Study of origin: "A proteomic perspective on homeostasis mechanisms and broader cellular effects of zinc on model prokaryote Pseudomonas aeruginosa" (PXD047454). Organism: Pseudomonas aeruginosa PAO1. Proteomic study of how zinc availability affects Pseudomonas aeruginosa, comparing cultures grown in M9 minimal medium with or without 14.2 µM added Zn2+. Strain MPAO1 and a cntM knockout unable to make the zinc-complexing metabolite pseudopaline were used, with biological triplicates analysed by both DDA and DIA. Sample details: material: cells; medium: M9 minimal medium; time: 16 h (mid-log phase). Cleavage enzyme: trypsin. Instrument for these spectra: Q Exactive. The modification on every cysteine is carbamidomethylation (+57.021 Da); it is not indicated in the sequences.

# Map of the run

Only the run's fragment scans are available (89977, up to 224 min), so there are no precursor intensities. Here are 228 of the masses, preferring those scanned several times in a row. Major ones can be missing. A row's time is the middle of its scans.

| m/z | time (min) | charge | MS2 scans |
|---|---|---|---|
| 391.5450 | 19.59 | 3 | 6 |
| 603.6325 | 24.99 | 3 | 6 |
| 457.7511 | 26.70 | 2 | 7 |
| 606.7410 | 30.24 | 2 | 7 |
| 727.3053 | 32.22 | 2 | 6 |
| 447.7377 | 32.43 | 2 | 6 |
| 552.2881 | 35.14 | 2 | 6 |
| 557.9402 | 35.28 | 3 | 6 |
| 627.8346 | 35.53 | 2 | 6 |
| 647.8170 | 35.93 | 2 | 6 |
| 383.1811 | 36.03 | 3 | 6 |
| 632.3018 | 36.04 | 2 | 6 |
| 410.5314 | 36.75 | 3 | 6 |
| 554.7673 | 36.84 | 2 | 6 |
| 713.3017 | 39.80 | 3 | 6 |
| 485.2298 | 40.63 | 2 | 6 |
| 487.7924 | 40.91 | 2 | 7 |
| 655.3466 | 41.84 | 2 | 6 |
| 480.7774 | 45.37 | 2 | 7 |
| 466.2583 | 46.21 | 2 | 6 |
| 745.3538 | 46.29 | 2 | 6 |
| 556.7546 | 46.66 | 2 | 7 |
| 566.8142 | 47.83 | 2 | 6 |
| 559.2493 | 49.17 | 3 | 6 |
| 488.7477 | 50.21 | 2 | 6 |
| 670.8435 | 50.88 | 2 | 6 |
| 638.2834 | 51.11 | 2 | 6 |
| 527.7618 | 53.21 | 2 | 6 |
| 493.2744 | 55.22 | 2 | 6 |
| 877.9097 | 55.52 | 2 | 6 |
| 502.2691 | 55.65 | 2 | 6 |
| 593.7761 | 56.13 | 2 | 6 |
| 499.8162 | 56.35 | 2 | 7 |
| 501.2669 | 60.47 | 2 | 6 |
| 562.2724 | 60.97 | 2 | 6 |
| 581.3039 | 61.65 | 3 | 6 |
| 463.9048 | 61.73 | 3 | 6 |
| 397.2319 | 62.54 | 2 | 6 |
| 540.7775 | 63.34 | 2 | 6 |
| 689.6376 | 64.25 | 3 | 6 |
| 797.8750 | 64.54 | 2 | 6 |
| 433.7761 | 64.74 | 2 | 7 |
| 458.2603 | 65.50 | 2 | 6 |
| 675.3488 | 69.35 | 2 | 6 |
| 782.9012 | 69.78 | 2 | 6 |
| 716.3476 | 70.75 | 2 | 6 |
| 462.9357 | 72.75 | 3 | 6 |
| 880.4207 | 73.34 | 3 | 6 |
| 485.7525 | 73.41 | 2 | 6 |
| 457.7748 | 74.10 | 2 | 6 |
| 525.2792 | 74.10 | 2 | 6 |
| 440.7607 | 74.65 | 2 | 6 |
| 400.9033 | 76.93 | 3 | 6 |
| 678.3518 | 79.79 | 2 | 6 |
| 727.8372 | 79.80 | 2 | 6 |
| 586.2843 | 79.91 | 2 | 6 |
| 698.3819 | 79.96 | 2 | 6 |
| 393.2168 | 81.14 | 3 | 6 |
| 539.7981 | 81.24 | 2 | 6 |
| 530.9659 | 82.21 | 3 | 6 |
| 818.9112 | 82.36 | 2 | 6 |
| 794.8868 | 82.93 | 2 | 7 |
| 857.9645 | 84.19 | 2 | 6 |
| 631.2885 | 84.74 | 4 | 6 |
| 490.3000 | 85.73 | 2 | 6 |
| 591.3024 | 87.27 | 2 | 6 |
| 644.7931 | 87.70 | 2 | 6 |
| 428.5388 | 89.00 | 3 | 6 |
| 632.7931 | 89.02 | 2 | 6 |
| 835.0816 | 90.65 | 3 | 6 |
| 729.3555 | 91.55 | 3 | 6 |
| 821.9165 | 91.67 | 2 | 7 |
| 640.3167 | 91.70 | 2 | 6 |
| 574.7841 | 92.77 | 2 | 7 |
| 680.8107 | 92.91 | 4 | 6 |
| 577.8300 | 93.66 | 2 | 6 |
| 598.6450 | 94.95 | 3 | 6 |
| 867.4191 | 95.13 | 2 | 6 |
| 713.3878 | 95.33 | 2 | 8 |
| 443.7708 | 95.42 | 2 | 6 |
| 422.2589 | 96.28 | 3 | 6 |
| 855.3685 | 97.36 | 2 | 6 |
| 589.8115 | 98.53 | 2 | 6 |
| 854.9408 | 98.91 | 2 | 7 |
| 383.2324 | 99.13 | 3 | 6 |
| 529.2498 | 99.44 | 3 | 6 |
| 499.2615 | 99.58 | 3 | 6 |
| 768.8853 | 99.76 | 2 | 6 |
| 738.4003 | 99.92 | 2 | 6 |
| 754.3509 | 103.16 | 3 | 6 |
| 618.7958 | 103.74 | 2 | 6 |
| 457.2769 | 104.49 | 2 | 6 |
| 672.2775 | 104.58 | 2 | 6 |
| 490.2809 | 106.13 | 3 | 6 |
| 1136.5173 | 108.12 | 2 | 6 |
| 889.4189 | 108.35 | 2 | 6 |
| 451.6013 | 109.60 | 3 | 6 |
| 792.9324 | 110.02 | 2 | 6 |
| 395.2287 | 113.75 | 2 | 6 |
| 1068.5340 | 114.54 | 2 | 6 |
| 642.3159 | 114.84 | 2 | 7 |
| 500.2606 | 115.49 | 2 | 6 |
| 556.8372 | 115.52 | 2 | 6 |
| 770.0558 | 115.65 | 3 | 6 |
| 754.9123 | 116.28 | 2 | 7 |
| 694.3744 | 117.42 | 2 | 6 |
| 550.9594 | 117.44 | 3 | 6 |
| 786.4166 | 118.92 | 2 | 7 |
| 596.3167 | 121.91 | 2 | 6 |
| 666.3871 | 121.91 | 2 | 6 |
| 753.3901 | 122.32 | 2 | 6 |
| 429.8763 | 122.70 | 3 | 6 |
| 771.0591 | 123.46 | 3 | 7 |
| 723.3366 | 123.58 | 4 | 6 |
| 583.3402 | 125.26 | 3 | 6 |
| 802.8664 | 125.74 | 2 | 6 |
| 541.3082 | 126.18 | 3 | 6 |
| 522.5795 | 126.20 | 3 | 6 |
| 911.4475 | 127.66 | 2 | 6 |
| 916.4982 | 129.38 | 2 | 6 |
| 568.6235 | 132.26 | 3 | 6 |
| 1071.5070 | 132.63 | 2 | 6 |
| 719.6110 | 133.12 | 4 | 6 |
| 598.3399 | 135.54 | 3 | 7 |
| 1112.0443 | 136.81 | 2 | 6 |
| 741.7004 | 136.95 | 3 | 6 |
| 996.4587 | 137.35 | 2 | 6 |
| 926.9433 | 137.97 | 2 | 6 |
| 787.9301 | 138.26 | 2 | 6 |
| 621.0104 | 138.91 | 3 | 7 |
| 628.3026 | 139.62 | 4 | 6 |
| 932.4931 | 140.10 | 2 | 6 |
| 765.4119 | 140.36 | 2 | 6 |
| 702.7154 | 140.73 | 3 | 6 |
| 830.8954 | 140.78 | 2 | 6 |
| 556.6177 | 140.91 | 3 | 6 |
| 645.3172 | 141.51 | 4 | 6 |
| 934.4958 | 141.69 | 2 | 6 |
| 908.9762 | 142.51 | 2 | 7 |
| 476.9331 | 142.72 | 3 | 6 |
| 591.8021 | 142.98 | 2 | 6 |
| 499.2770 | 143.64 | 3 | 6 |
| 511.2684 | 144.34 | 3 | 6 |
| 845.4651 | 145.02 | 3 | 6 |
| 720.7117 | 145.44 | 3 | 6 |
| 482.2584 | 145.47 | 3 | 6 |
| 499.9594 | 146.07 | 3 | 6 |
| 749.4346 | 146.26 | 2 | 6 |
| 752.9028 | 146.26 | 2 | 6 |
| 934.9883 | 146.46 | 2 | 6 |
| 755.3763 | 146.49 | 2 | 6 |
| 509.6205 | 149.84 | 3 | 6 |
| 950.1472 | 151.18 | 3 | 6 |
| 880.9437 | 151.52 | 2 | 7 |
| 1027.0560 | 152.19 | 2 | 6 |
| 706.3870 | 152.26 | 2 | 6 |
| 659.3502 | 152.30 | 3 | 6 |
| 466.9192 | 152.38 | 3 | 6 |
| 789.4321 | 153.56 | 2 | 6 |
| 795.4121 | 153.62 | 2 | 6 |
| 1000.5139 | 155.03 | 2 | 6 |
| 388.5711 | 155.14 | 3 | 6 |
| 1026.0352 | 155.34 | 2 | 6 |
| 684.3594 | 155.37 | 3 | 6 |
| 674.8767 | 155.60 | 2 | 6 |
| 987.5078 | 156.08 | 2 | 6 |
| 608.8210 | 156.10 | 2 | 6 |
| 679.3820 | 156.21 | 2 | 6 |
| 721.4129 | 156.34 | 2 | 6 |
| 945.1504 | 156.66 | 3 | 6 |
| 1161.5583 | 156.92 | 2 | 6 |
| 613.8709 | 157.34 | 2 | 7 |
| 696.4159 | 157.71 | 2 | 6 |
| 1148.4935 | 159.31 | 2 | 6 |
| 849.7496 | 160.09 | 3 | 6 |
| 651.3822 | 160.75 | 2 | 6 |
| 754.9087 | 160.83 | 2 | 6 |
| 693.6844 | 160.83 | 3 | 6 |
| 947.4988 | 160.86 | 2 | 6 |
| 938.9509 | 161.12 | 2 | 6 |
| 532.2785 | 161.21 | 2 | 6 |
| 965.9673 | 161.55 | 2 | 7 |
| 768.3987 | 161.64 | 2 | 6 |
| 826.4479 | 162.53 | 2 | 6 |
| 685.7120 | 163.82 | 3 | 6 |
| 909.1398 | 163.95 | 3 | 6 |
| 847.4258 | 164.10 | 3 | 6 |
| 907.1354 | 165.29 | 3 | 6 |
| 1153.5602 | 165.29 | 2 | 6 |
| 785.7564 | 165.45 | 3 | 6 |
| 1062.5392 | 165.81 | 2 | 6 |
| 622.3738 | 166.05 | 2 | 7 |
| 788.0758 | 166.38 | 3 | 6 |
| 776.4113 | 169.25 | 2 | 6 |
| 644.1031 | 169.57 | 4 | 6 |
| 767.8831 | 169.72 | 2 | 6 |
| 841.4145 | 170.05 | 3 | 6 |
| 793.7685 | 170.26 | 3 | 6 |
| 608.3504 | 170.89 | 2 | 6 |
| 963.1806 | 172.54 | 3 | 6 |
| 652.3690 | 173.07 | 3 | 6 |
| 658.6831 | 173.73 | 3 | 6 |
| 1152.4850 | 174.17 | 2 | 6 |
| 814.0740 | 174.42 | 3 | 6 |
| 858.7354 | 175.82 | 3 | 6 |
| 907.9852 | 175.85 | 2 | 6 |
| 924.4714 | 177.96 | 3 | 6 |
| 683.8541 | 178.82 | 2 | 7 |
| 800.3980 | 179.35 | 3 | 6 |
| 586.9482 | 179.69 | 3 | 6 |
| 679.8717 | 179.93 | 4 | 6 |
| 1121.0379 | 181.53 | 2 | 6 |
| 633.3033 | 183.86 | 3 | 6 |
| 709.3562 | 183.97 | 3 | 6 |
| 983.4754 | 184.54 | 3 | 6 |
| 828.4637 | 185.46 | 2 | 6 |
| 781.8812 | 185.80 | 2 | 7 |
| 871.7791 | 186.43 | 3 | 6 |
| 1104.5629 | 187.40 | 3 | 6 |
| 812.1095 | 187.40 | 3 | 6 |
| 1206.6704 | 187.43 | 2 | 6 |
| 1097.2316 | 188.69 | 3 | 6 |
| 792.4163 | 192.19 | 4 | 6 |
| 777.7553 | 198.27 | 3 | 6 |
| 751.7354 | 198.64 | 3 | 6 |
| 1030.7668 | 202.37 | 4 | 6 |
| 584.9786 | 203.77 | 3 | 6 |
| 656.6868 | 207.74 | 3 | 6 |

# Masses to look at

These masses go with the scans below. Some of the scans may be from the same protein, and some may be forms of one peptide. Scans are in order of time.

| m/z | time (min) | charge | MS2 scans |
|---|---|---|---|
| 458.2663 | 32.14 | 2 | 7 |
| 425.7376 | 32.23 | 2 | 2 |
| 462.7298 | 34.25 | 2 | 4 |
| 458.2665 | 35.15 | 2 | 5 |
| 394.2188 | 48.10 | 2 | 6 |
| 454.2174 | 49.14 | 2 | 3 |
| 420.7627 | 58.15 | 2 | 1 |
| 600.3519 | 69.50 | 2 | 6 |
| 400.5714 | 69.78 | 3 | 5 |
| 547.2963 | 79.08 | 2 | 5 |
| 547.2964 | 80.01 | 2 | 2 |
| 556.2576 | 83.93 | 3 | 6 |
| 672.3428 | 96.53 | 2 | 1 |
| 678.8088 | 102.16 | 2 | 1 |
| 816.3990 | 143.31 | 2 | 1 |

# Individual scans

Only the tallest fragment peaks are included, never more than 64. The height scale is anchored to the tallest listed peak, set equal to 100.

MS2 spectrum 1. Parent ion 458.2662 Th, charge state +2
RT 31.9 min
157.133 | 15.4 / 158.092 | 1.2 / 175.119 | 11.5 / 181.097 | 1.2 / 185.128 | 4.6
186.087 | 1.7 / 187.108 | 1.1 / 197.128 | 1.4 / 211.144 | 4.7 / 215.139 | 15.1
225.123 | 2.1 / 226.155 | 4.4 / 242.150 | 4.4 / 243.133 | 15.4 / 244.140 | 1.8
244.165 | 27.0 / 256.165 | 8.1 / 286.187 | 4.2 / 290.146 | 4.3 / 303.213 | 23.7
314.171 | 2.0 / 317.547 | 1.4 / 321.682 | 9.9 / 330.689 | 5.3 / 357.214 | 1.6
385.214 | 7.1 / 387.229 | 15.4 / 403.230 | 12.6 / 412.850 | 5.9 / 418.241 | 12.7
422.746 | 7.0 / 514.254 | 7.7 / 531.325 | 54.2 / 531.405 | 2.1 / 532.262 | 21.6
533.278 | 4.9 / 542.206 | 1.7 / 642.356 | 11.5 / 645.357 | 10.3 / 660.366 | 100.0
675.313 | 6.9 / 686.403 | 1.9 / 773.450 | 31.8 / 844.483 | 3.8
Rank 1: AAIEIDRK [99%]
From: Large ribosomal subunit protein bL20 (rplT, Q9I0A2)
Fragment ions: 303.213 -> y2 | 418.241 -> y3 | 531.325 -> y4 | 660.366 -> y5 | 330.689 -> y5^2 | 773.450 -> y6 | 387.229 -> y6^2 | 844.483 -> y7 | 422.746 -> y7^2 | 256.165 -> b3 | 286.187 -> y2-17 | 642.356 -> y5-18 | 321.682 -> y5-18^2 | 157.133 -> int AI-28 | 185.128 -> int AI | 215.139 -> int IE-28 | 225.123 -> int IE-18 | 243.133 -> int IE | 314.171 -> int AIE

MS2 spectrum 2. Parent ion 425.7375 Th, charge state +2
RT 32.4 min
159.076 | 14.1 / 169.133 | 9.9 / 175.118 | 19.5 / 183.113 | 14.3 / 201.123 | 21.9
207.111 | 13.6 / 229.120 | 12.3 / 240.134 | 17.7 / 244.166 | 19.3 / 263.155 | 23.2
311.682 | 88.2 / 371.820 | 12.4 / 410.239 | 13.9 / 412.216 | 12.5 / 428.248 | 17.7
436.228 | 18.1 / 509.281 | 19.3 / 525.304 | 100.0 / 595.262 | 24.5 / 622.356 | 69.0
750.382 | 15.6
Rank 1: IDPPPSPK [99%]
From: DNA translocase FtsK (ftsK, Q9I0M3)
Fragment ions: 244.166 -> y2 | 428.248 -> y4 | 525.304 -> y5 | 263.155 -> y5^2 | 622.356 -> y6 | 311.682 -> y6^2 | 229.120 -> b2 | 410.239 -> y4-18 | 201.123 -> a2

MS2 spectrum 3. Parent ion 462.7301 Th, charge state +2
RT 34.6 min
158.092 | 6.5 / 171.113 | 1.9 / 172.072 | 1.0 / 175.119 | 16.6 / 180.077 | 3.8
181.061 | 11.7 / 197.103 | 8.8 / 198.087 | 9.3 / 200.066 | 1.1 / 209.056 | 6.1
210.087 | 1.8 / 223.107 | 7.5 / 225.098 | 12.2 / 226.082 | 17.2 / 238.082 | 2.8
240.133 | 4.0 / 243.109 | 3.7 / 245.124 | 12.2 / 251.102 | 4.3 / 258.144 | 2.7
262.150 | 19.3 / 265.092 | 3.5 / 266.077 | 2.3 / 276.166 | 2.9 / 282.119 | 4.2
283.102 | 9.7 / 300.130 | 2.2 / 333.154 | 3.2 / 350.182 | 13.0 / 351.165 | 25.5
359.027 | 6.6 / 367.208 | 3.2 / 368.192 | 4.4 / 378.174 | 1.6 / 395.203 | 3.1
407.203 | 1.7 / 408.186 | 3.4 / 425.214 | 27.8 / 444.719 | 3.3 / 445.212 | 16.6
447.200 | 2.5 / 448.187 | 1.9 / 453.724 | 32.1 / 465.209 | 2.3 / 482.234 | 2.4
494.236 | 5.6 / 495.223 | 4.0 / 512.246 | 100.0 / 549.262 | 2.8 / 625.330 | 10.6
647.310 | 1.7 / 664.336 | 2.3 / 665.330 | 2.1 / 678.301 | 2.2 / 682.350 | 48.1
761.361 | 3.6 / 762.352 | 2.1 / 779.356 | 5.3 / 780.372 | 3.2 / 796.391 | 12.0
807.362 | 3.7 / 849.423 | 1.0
Rank 1: QNGLSYSR [99%]
From: Large ribosomal subunit protein bL20 (rplT, Q9I0A2)
Fragment ions: 175.119 -> y1 | 262.150 -> y2 | 425.214 -> y3 | 512.246 -> y4 | 625.330 -> y5 | 682.350 -> y6 | 796.391 -> y7 | 243.109 -> b2 | 300.130 -> b3 | 158.092 -> y1-17 | 245.124 -> y2-17 | 407.203 -> y3-18 | 408.186 -> y3-17 | 494.236 -> y4-18 | 495.223 -> y4-17 | 664.336 -> y6-18 | 665.330 -> y6-17 | 225.098 -> b2-18 | 226.082 -> b2-17 | 282.119 -> b3-18 | 283.102 -> b3-17 | 395.203 -> b4-18 | 482.234 -> b5-18 | 453.724 -> prec-18^2 | 171.113 -> int GL | 172.072 -> int NG | 223.107 -> int SY-28 | 240.133 -> int GLS-18 | 251.102 -> int SY | 258.144 -> int GLS

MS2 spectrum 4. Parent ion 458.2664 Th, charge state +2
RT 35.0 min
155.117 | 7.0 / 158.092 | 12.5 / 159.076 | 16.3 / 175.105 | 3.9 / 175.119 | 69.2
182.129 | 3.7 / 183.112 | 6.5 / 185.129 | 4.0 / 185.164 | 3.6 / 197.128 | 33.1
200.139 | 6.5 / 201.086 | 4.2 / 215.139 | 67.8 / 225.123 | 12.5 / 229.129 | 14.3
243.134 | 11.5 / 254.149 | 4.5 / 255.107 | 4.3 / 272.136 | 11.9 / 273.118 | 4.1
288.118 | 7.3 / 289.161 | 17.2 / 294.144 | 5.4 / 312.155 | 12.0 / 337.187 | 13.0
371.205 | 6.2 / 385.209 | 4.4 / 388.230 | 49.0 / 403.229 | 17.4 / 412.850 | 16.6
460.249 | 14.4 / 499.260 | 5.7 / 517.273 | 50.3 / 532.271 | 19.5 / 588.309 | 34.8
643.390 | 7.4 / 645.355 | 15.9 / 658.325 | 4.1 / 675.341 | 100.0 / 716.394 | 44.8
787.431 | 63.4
Rank 1: KAAIEIDR [99%]
From: Large ribosomal subunit protein bL20 (rplT, Q9I0A2)
Fragment ions: 175.119 -> y1 | 403.229 -> y3 | 532.271 -> y4 | 645.355 -> y5 | 716.394 -> y6 | 787.431 -> y7 | 200.139 -> b2 | 158.092 -> y1-17 | 272.136 -> y2-18 | 273.118 -> y2-17 | 385.209 -> y7-18^2 | 182.129 -> b2-18 | 183.112 -> b2-17 | 254.149 -> b3-17

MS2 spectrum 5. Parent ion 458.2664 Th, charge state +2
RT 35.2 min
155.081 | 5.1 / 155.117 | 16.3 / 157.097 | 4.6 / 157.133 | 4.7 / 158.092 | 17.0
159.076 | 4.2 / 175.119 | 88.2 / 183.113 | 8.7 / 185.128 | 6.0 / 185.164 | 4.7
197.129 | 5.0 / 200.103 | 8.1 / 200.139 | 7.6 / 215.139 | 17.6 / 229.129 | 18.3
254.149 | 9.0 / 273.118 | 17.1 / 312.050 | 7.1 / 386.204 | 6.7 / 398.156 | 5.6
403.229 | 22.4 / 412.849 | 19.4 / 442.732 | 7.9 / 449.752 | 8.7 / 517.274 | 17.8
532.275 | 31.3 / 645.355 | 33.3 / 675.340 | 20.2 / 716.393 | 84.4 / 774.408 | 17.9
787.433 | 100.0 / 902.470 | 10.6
Same precursor as scan 4 and at about the same time. Recurring here: scan 4's b2, y1, y3, y4, y5, y6 and y7.
Rank 1: KAAIEIDR [99%]
From: Large ribosomal subunit protein bL20 (rplT, Q9I0A2)
Fragment ions: 175.119 -> y1 | 403.229 -> y3 | 532.275 -> y4 | 645.355 -> y5 | 716.393 -> y6 | 787.433 -> y7 | 200.139 -> b2 | 158.092 -> y1-17 | 273.118 -> y2-17 | 386.204 -> y3-17 | 183.113 -> b2-17 | 254.149 -> b3-17 | 449.752 -> prec-17^2 | 157.133 -> int AI-28 | 185.128 -> int AI

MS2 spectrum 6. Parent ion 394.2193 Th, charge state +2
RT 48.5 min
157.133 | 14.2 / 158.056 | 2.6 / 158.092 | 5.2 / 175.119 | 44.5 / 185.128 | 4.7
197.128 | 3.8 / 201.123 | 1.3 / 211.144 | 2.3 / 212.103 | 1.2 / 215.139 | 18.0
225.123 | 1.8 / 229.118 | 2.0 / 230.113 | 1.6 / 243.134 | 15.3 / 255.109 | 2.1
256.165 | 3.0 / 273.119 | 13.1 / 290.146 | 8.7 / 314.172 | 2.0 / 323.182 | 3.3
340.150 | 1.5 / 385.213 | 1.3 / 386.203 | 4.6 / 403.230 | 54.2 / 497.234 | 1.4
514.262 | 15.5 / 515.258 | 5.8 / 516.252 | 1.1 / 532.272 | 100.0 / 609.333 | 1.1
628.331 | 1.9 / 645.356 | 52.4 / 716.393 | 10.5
Against scan 1, this peptide measures about 128.09 Da lighter. Shared peaks include scan 1's b3. Moved by the same mass: scan 1's y2 to 175.119 (y1 here), y3 to 290.146 (y2 here), y4 to 403.230 (y3 here), y5 to 532.272 (y4 here), y6 to 645.356 (y5 here).
Rank 1: AAIEIDR [99%]
From: Large ribosomal subunit protein bL20 (rplT, Q9I0A2)
Fragment ions: 175.119 -> y1 | 290.146 -> y2 | 403.230 -> y3 | 532.272 -> y4 | 645.356 -> y5 | 323.182 -> y5^2 | 716.393 -> y6 | 256.165 -> b3 | 158.092 -> y1-17 | 273.119 -> y2-17 | 386.203 -> y3-17 | 514.262 -> y4-18 | 628.331 -> y5-17 | 157.133 -> int AI-28 | 185.128 -> int AI | 201.123 -> int ID-28 | 215.139 -> int IE-28 | 225.123 -> int IE-18 | 229.118 -> int ID | 243.134 -> int IE | 314.172 -> int AIE

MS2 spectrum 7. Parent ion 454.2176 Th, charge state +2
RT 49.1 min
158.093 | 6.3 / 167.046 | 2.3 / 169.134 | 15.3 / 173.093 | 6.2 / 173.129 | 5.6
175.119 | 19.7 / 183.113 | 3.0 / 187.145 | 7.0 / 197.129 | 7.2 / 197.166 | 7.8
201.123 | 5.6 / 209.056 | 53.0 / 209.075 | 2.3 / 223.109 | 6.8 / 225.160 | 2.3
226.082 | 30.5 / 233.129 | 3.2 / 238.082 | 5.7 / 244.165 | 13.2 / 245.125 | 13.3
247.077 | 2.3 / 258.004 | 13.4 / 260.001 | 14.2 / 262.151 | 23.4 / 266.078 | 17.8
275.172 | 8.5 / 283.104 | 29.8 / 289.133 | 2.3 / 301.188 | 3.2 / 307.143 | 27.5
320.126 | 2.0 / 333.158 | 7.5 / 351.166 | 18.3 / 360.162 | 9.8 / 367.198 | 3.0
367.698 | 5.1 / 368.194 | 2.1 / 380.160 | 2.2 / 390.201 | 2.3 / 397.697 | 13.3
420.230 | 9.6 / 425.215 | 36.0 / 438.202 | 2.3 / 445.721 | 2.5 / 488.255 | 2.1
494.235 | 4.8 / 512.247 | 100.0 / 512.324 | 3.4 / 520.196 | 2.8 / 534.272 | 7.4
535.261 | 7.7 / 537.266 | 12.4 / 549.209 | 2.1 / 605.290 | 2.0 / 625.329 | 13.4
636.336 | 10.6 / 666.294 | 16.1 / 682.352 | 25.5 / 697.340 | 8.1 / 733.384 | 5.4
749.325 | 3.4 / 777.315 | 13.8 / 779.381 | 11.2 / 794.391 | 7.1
Against scan 3, this peptide measures about 17.02 Da lighter. The peaks in common include scan 3's y1, y2, y3, y4, y5 and y6. Moved by the same mass: scan 3's b2 to 226.082, b3 to 283.104.
Rank 1: (-17.03)-QNGLSYSR [99%]
From: Large ribosomal subunit protein bL20 (rplT, Q9I0A2)
Fragment ions: 175.119 -> y1 | 262.151 -> y2 | 425.215 -> y3 | 512.247 -> y4 | 625.329 -> y5 | 682.352 -> y6 | 226.082 -> b2 | 283.104 -> b3 | 158.093 -> y1-17 | 245.125 -> y2-17 | 494.235 -> y4-18 | 209.056 -> b2-17 | 266.078 -> b3-17 | 173.129 -> int LS-28 | 183.113 -> int LS-18 | 201.123 -> int LS
Apparently also in the isolation window: KLMDICK (2+), giving 307.143 -> y2 | 420.230 -> y3 | 488.255 -> b4 | 666.294 -> y5 | 779.381 -> y6

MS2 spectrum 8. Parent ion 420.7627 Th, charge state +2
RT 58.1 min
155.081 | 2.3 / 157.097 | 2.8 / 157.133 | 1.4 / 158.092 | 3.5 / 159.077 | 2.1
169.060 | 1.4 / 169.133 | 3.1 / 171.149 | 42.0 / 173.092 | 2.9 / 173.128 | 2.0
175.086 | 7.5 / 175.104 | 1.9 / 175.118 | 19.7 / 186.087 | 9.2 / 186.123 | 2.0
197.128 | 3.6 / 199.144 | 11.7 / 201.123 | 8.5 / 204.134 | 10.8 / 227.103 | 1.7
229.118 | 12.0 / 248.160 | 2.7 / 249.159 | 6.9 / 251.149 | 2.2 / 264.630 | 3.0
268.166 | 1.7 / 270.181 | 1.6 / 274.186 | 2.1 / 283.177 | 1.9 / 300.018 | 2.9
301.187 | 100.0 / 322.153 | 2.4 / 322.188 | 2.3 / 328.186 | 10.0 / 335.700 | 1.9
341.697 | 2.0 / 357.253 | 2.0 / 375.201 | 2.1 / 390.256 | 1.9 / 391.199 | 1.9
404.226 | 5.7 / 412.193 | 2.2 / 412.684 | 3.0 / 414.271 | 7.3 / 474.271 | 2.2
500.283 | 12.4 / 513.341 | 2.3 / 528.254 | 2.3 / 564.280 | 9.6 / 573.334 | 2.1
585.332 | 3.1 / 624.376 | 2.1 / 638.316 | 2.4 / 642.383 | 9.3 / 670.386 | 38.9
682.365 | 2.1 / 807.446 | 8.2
Rank 1: VVEVIPGK [99%]
From: DNA translocase FtsK (ftsK, Q9I0M3)
Fragment ions: 204.134 -> y2 | 301.187 -> y3 | 414.271 -> y4 | 513.341 -> y5 | 642.383 -> y6 | 199.144 -> b2 | 328.186 -> b3 | 186.123 -> y2-18 | 283.177 -> y3-18 | 624.376 -> y6-18 | 171.149 -> a2 | 155.081 -> int PG | 201.123 -> int VE-28 | 229.118 -> int VE | 268.166 -> int IPG
Apparently also in the isolation window: GVGQIHPVVAER (3+), giving 157.097 -> b2 | 175.118 -> y1 | 375.201 -> y3 | 573.334 -> y5 | 670.386 -> y6 | 807.446 -> y7

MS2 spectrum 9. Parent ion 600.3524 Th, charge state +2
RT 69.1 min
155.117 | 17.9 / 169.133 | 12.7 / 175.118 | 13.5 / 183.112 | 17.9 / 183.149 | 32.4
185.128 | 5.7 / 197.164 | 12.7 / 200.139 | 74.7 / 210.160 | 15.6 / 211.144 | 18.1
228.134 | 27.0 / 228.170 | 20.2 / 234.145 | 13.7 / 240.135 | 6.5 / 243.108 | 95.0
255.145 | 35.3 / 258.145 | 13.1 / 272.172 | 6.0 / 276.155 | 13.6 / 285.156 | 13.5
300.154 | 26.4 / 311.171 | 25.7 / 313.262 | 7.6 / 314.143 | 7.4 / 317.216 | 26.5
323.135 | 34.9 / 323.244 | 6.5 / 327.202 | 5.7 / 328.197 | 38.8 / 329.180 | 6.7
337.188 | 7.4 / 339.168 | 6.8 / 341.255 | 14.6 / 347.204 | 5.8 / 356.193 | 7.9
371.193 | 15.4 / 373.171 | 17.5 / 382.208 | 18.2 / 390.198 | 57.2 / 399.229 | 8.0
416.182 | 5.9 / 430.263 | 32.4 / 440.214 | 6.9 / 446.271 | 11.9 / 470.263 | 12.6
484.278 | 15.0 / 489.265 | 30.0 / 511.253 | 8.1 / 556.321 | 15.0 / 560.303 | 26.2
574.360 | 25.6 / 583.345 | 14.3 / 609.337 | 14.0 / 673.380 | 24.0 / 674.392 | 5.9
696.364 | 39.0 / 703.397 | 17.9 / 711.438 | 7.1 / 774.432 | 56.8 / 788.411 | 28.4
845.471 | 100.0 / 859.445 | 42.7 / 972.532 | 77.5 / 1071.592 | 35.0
Rank 1: KVLADLAVNEK [99%]
From: Large ribosomal subunit protein bL20 (rplT, Q9I0A2)
Fragment ions: 276.155 -> y2 | 390.198 -> y3 | 489.265 -> y4 | 560.303 -> y5 | 673.380 -> y6 | 788.411 -> y7 | 859.445 -> y8 | 972.532 -> y9 | 1071.592 -> y10 | 228.170 -> b2 | 341.255 -> b3 | 711.438 -> b7 | 258.145 -> y2-18 | 373.171 -> y3-17 | 210.160 -> b2-18 | 211.144 -> b2-17 | 323.244 -> b3-18 | 313.262 -> a3 | 285.156 -> int AVN | 300.154 -> int LAD | 371.193 -> int ADLA
Apparently also in the isolation window: AGNIAAEGSIAVK (2+), giving 243.108 -> b3 | 317.216 -> y3 | 356.193 -> b4 | 703.397 -> y7 | 774.432 -> y8 | 845.471 -> y9

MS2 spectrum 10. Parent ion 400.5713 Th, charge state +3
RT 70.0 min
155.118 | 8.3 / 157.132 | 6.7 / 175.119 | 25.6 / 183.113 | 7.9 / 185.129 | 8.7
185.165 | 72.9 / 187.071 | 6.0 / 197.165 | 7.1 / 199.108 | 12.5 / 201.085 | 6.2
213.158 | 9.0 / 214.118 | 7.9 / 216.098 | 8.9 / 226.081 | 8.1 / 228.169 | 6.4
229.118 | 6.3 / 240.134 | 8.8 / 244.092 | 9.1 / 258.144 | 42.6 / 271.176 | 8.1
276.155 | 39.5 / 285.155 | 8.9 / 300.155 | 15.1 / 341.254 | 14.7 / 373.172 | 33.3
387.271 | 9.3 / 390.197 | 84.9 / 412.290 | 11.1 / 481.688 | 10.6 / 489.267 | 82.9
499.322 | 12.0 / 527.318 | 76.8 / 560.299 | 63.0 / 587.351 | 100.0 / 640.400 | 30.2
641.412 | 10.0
The same neutral mass as scan 9, in a different charge state. Shared peaks include that scan's b2, b3, y2, y3, y4 and y5.
Rank 1: KVLADLAVNEK [99%]
From: Large ribosomal subunit protein bL20 (rplT, Q9I0A2)
Fragment ions: 276.155 -> y2 | 390.197 -> y3 | 489.267 -> y4 | 560.299 -> y5 | 228.169 -> b2 | 341.254 -> b3 | 412.290 -> b4 | 527.318 -> b5 | 640.400 -> b6 | 258.144 -> y2-18 | 373.172 -> y3-17 | 499.322 -> a5 | 157.132 -> int LA-28 | 185.129 -> int LA | 185.165 -> int VL-28 | 187.071 -> int AD | 213.158 -> int VL | 214.118 -> int VN | 216.098 -> int NE-28 | 226.081 -> int NE-18 | 229.118 -> int DL | 244.092 -> int NE | 285.155 -> int AVN | 300.155 -> int LAD

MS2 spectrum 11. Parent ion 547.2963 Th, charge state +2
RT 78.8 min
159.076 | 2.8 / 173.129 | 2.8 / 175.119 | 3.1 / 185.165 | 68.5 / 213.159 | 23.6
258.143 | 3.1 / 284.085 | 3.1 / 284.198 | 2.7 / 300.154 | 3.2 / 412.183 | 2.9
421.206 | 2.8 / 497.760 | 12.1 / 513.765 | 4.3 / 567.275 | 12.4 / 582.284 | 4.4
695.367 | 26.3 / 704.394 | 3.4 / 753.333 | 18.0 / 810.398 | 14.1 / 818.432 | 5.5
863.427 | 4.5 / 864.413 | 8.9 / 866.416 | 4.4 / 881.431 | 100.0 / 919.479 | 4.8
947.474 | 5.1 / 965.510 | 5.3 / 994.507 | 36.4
Rank 1: VLADLAVNEK and a sodium ion in place of a proton (+21.982 Da), position not fixed by the fragments [90%]
From: Large ribosomal subunit protein bL20 (rplT, Q9I0A2)
Fragment ions: 810.398 -> y7 | 881.431 -> y8 | 994.507 -> y9 | 497.760 -> y9^2 | 213.159 -> b2 | 284.198 -> b3 | 421.206 -> b4 | 704.394 -> b7 | 818.432 -> b8 | 947.474 -> b9 | 258.143 -> y2-18 | 863.427 -> y8-18 | 864.413 -> y8-17 | 185.165 -> a2 | 919.479 -> a9

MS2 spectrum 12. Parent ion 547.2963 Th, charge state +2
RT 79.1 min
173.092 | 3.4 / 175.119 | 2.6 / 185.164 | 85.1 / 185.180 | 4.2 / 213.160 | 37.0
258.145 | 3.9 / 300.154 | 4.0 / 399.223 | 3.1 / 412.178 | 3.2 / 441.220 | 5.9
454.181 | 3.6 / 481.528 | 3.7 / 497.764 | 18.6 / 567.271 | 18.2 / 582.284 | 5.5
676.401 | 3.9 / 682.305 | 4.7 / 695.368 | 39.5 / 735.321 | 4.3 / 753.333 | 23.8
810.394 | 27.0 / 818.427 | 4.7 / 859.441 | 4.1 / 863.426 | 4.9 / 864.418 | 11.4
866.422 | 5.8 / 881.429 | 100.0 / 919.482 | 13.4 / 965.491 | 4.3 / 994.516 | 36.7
The same precursor as scan 11 and at about the same time. A modification may sit on another residue here, which would move the fragments between the two sites. Recurring here: scan 11's b2, y7, y8, y9 and y9^2.
Rank 1: VLADLAVNEK with a sodium ion in place of a proton (+21.982 Da) (unlocalised) [90%]
From: Large ribosomal subunit protein bL20 (rplT, Q9I0A2)
Fragment ions: 412.178 -> y3 | 582.284 -> y5 | 695.368 -> y6 | 810.394 -> y7 | 881.429 -> y8 | 441.220 -> y8^2 | 994.516 -> y9 | 497.764 -> y9^2 | 213.160 -> b2 | 399.223 -> b4 | 863.426 -> y8-18 | 185.164 -> a2 | 300.154 -> int LAD

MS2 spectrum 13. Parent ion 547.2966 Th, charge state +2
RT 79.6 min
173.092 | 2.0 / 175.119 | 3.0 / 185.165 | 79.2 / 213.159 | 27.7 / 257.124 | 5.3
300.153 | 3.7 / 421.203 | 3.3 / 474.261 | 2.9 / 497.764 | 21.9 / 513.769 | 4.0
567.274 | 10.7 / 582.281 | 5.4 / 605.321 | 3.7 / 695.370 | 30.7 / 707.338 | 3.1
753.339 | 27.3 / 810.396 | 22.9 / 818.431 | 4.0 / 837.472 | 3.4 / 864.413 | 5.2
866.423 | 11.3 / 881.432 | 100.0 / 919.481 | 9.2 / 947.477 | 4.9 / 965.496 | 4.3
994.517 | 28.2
The same precursor as scan 11. Recurring here: that scan's b2, b4, b8, b9, y7, y8, y9 and y9^2.
Rank 1: VLADLAVNEK plus a sodium ion in place of a proton (+21.982 Da), site not determined [90%]
From: Large ribosomal subunit protein bL20 (rplT, Q9I0A2)
Fragment ions: 810.396 -> y7 | 881.432 -> y8 | 994.517 -> y9 | 497.764 -> y9^2 | 213.159 -> b2 | 421.203 -> b4 | 605.321 -> b6 | 818.431 -> b8 | 947.477 -> b9 | 864.413 -> y8-17 | 185.165 -> a2 | 919.481 -> a9

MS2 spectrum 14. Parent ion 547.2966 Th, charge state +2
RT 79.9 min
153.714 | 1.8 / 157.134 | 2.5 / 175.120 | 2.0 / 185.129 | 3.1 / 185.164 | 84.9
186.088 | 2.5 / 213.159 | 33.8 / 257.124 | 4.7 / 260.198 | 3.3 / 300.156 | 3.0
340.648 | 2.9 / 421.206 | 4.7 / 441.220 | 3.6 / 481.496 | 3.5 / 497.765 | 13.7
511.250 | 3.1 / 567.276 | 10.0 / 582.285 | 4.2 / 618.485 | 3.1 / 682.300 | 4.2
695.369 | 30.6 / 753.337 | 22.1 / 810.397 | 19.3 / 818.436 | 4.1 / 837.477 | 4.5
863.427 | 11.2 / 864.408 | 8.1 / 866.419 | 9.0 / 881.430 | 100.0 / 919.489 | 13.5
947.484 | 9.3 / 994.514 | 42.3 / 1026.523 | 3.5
The same precursor as scan 13 and at about the same time. A modification may sit on another residue here, which would move the fragments between the two sites. Shared peaks include scan 13's b2, b9, y7, y8, y9 and y9^2.
Rank 1: VLADLAVNEK + a sodium ion in place of a proton (+21.982 Da) (site open) [90%]
From: Large ribosomal subunit protein bL20 (rplT, Q9I0A2)
Fragment ions: 511.250 -> y4 | 582.285 -> y5 | 695.369 -> y6 | 810.397 -> y7 | 881.430 -> y8 | 441.220 -> y8^2 | 994.514 -> y9 | 497.765 -> y9^2 | 213.159 -> b2 | 947.484 -> b9 | 863.427 -> y8-18 | 864.408 -> y8-17 | 185.164 -> a2 | 919.489 -> a9 | 157.134 -> int LA-28 | 185.129 -> int LA | 300.156 -> int LAD

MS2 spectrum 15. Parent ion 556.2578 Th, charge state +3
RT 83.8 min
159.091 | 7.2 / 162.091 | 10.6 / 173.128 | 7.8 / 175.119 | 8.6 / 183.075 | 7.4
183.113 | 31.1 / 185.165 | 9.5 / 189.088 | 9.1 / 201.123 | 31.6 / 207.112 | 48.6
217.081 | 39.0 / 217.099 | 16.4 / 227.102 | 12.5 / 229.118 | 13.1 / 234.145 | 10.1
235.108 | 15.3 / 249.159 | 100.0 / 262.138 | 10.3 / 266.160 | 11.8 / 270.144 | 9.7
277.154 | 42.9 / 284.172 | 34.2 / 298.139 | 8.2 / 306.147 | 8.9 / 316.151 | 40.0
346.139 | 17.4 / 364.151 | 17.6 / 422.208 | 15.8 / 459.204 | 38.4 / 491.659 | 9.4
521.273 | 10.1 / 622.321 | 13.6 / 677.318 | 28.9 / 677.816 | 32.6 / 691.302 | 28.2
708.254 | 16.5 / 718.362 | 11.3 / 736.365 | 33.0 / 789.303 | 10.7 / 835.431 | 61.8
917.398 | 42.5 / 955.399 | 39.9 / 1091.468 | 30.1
Rank 1: FSEVLSSPEYDEHK [99%]
From: DNA translocase FtsK (ftsK, Q9I0M3)
Fragment ions: 284.172 -> y2 | 207.112 -> y3^2 | 691.302 -> y5 | 917.398 -> y7 | 459.204 -> y7^2 | 1091.468 -> y9 | 235.108 -> b2 | 364.151 -> b3 | 266.160 -> y2-18 | 217.099 -> b2-18 | 346.139 -> b3-18 | 298.139 -> int SEV-18 | 316.151 -> int SEV

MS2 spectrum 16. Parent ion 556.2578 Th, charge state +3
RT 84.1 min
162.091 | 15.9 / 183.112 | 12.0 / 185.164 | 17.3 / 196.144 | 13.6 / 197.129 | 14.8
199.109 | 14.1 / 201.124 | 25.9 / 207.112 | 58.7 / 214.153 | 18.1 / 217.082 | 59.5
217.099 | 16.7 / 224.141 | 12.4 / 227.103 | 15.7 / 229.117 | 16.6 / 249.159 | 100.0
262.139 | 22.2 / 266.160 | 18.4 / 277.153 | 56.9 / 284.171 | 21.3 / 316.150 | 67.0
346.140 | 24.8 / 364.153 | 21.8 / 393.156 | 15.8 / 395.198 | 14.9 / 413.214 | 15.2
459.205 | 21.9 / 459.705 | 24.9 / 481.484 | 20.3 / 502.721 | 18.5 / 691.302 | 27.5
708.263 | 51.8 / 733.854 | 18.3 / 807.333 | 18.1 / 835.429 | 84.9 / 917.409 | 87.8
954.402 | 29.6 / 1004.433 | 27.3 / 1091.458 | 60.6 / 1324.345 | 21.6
The same precursor as scan 15 and at about the same time. Recurring here: scan 15's b3, y2, y3^2, y5, y7, y7^2 and y9.
Rank 1: FSEVLSSPEYDEHK [99%]
From: DNA translocase FtsK (ftsK, Q9I0M3)
Fragment ions: 284.171 -> y2 | 413.214 -> y3 | 207.112 -> y3^2 | 691.302 -> y5 | 917.409 -> y7 | 459.205 -> y7^2 | 1004.433 -> y8 | 502.721 -> y8^2 | 1091.458 -> y9 | 364.153 -> b3 | 266.160 -> y2-18 | 395.198 -> y3-18 | 217.099 -> b2-18 | 346.140 -> b3-18 | 316.150 -> int SEV | 459.705 -> y7^2 iso1

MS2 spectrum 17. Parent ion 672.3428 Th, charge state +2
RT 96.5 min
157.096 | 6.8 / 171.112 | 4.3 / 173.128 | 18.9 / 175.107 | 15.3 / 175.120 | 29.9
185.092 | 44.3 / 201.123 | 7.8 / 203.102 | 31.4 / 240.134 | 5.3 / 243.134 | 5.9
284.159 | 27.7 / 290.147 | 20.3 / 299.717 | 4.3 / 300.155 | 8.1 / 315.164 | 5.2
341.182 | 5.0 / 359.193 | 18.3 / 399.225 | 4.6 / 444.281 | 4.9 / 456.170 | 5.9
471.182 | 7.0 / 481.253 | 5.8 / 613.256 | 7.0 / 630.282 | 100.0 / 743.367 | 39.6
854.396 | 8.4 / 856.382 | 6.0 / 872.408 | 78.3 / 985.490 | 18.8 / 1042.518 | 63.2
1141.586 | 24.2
Rank 1: TTVGIEIPNEDR [99%]
From: DNA translocase FtsK (ftsK, Q9I0M3)
Fragment ions: 175.120 -> y1 | 290.147 -> y2 | 630.282 -> y5 | 743.367 -> y6 | 872.408 -> y7 | 985.490 -> y8 | 1042.518 -> y9 | 1141.586 -> y10 | 203.102 -> b2 | 359.193 -> b4 | 613.256 -> y5-17 | 854.396 -> y7-18 | 185.092 -> b2-18 | 284.159 -> b3-18 | 341.182 -> b4-18 | 175.107 -> a2 | 157.096 -> int VG | 171.112 -> int GI | 173.128 -> int TV-28 | 201.123 -> int TV | 243.134 -> int IE | 300.155 -> int GIE | 399.225 -> int VGIE | 456.170 -> int PNED

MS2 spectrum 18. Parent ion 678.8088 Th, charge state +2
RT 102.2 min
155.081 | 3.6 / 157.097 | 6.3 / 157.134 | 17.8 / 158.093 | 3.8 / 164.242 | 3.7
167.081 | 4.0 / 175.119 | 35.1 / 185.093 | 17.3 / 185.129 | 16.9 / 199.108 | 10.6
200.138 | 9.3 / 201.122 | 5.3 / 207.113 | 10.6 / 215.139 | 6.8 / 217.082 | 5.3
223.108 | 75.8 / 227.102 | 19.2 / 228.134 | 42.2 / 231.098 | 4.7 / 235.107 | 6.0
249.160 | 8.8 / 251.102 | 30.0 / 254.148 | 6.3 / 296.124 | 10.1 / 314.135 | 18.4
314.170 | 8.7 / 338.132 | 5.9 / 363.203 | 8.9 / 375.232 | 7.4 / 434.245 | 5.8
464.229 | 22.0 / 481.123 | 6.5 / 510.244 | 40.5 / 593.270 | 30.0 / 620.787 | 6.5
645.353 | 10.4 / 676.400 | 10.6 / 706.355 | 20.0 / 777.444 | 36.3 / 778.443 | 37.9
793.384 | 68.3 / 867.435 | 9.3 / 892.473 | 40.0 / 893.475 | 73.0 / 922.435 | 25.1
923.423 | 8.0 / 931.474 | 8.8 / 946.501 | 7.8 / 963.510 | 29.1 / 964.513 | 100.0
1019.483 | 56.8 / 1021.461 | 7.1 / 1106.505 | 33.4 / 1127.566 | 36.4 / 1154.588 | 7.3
Rank 1: SYSPESLEAMSR [99%]
From: DNA translocase FtsK (ftsK, Q9I0M3)
Fragment ions: 175.119 -> y1 | 464.229 -> y4 | 593.270 -> y5 | 706.355 -> y6 | 793.384 -> y7 | 922.435 -> y8 | 1019.483 -> y9 | 510.244 -> y9^2 | 1106.505 -> y10 | 251.102 -> b2 | 338.132 -> b3 | 158.093 -> y1-17 | 223.108 -> a2 | 296.124 -> int SPE-18 | 314.135 -> int SPE | 314.170 -> int LEA
Apparently also in the isolation window: GGLYADTSTLTVR (2+), giving 228.134 -> b3 | 375.232 -> y3 | 676.400 -> y6 | 777.444 -> y7 | 892.473 -> y8 | 963.510 -> y9

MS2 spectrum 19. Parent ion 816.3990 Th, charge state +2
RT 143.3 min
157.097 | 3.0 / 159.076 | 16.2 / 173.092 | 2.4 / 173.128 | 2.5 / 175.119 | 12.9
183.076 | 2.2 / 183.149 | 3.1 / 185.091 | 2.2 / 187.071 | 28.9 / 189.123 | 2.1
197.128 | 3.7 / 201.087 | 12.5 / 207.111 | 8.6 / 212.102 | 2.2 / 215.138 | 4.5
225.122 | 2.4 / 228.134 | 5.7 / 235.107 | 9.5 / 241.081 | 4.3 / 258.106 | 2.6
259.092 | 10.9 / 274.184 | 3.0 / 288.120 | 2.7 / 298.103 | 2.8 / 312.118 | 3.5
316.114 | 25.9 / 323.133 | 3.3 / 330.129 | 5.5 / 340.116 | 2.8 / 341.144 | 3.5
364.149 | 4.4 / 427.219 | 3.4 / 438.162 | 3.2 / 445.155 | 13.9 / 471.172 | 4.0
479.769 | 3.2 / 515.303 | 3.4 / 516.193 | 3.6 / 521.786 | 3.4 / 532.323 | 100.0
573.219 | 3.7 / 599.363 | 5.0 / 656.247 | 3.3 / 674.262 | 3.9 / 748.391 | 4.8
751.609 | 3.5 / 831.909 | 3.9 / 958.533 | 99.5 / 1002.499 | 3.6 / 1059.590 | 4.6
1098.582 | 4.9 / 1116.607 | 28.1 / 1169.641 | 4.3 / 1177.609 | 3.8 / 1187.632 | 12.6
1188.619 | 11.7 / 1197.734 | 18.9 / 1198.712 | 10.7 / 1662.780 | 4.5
Rank 1: DAEEAGTPLTDPLFR [99%]
From: DNA translocase FtsK (ftsK, Q9I0M3)
Fragment ions: 175.119 -> y1 | 532.323 -> y4 | 748.391 -> y6 | 958.533 -> y8 | 479.769 -> y8^2 | 1059.590 -> y9 | 1116.607 -> y10 | 1187.632 -> y11 | 187.071 -> b2 | 316.114 -> b3 | 445.155 -> b4 | 516.193 -> b5 | 573.219 -> b6 | 674.262 -> b7 | 515.303 -> y4-17 | 521.786 -> y9-17^2 | 1098.582 -> y10-18 | 1169.641 -> y11-18 | 298.103 -> b3-18 | 656.247 -> b7-18 | 159.076 -> a2 | 288.120 -> a3 | 173.092 -> int AE-28 | 183.076 -> int AE-18 | 197.128 -> int LT-18 | 201.087 -> int AE | 215.138 -> int LT | 241.081 -> int EE-18 | 258.106 -> int EAG | 259.092 -> int EE | 312.118 -> int AEE-18 | 330.129 -> int AEE | 427.219 -> int PLTD

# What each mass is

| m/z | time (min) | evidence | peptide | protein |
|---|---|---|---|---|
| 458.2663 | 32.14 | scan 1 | AAIEIDRK | rplT |
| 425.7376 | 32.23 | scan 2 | IDPPPSPK | ftsK |
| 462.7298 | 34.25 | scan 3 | QNGLSYSR | rplT |
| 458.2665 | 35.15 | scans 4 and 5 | KAAIEIDR | rplT |
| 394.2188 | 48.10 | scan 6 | AAIEIDR | rplT |
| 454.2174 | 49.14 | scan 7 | (-17.03)-QNGLSYSR | rplT |
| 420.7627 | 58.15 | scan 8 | VVEVIPGK | ftsK |
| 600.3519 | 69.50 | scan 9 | KVLADLAVNEK | rplT |
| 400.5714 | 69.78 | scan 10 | KVLADLAVNEK | rplT |
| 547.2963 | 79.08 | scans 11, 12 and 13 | VLADLAVNEK plus a sodium ion in place of a proton (+21.982 Da), site not determined | rplT |
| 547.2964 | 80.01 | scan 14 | VLADLAVNEK plus a sodium ion in place of a proton (+21.982 Da), site not determined | rplT |
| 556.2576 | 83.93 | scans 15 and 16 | FSEVLSSPEYDEHK | ftsK |
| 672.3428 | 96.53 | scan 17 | TTVGIEIPNEDR | ftsK |
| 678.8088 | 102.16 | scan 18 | SYSPESLEAMSR | ftsK |
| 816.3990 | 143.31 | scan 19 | DAEEAGTPLTDPLFR | ftsK |

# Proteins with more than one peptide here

- Scans 1, 3, 4, 5, 6, 7, 9, 10, 11, 12, 13 and 14: 6 peptides of Large ribosomal subunit protein bL20 (rplT, Q9I0A2). These scans cover residues 71-78 and 85-103 of its 118 residues.
- Scans 2, 8, 15, 16, 17, 18 and 19: 6 peptides of DNA translocase FtsK (ftsK, Q9I0M3). These scans cover residues 282-289, 330-341, 399-418, 423-436 and 559-573 of its 811 residues.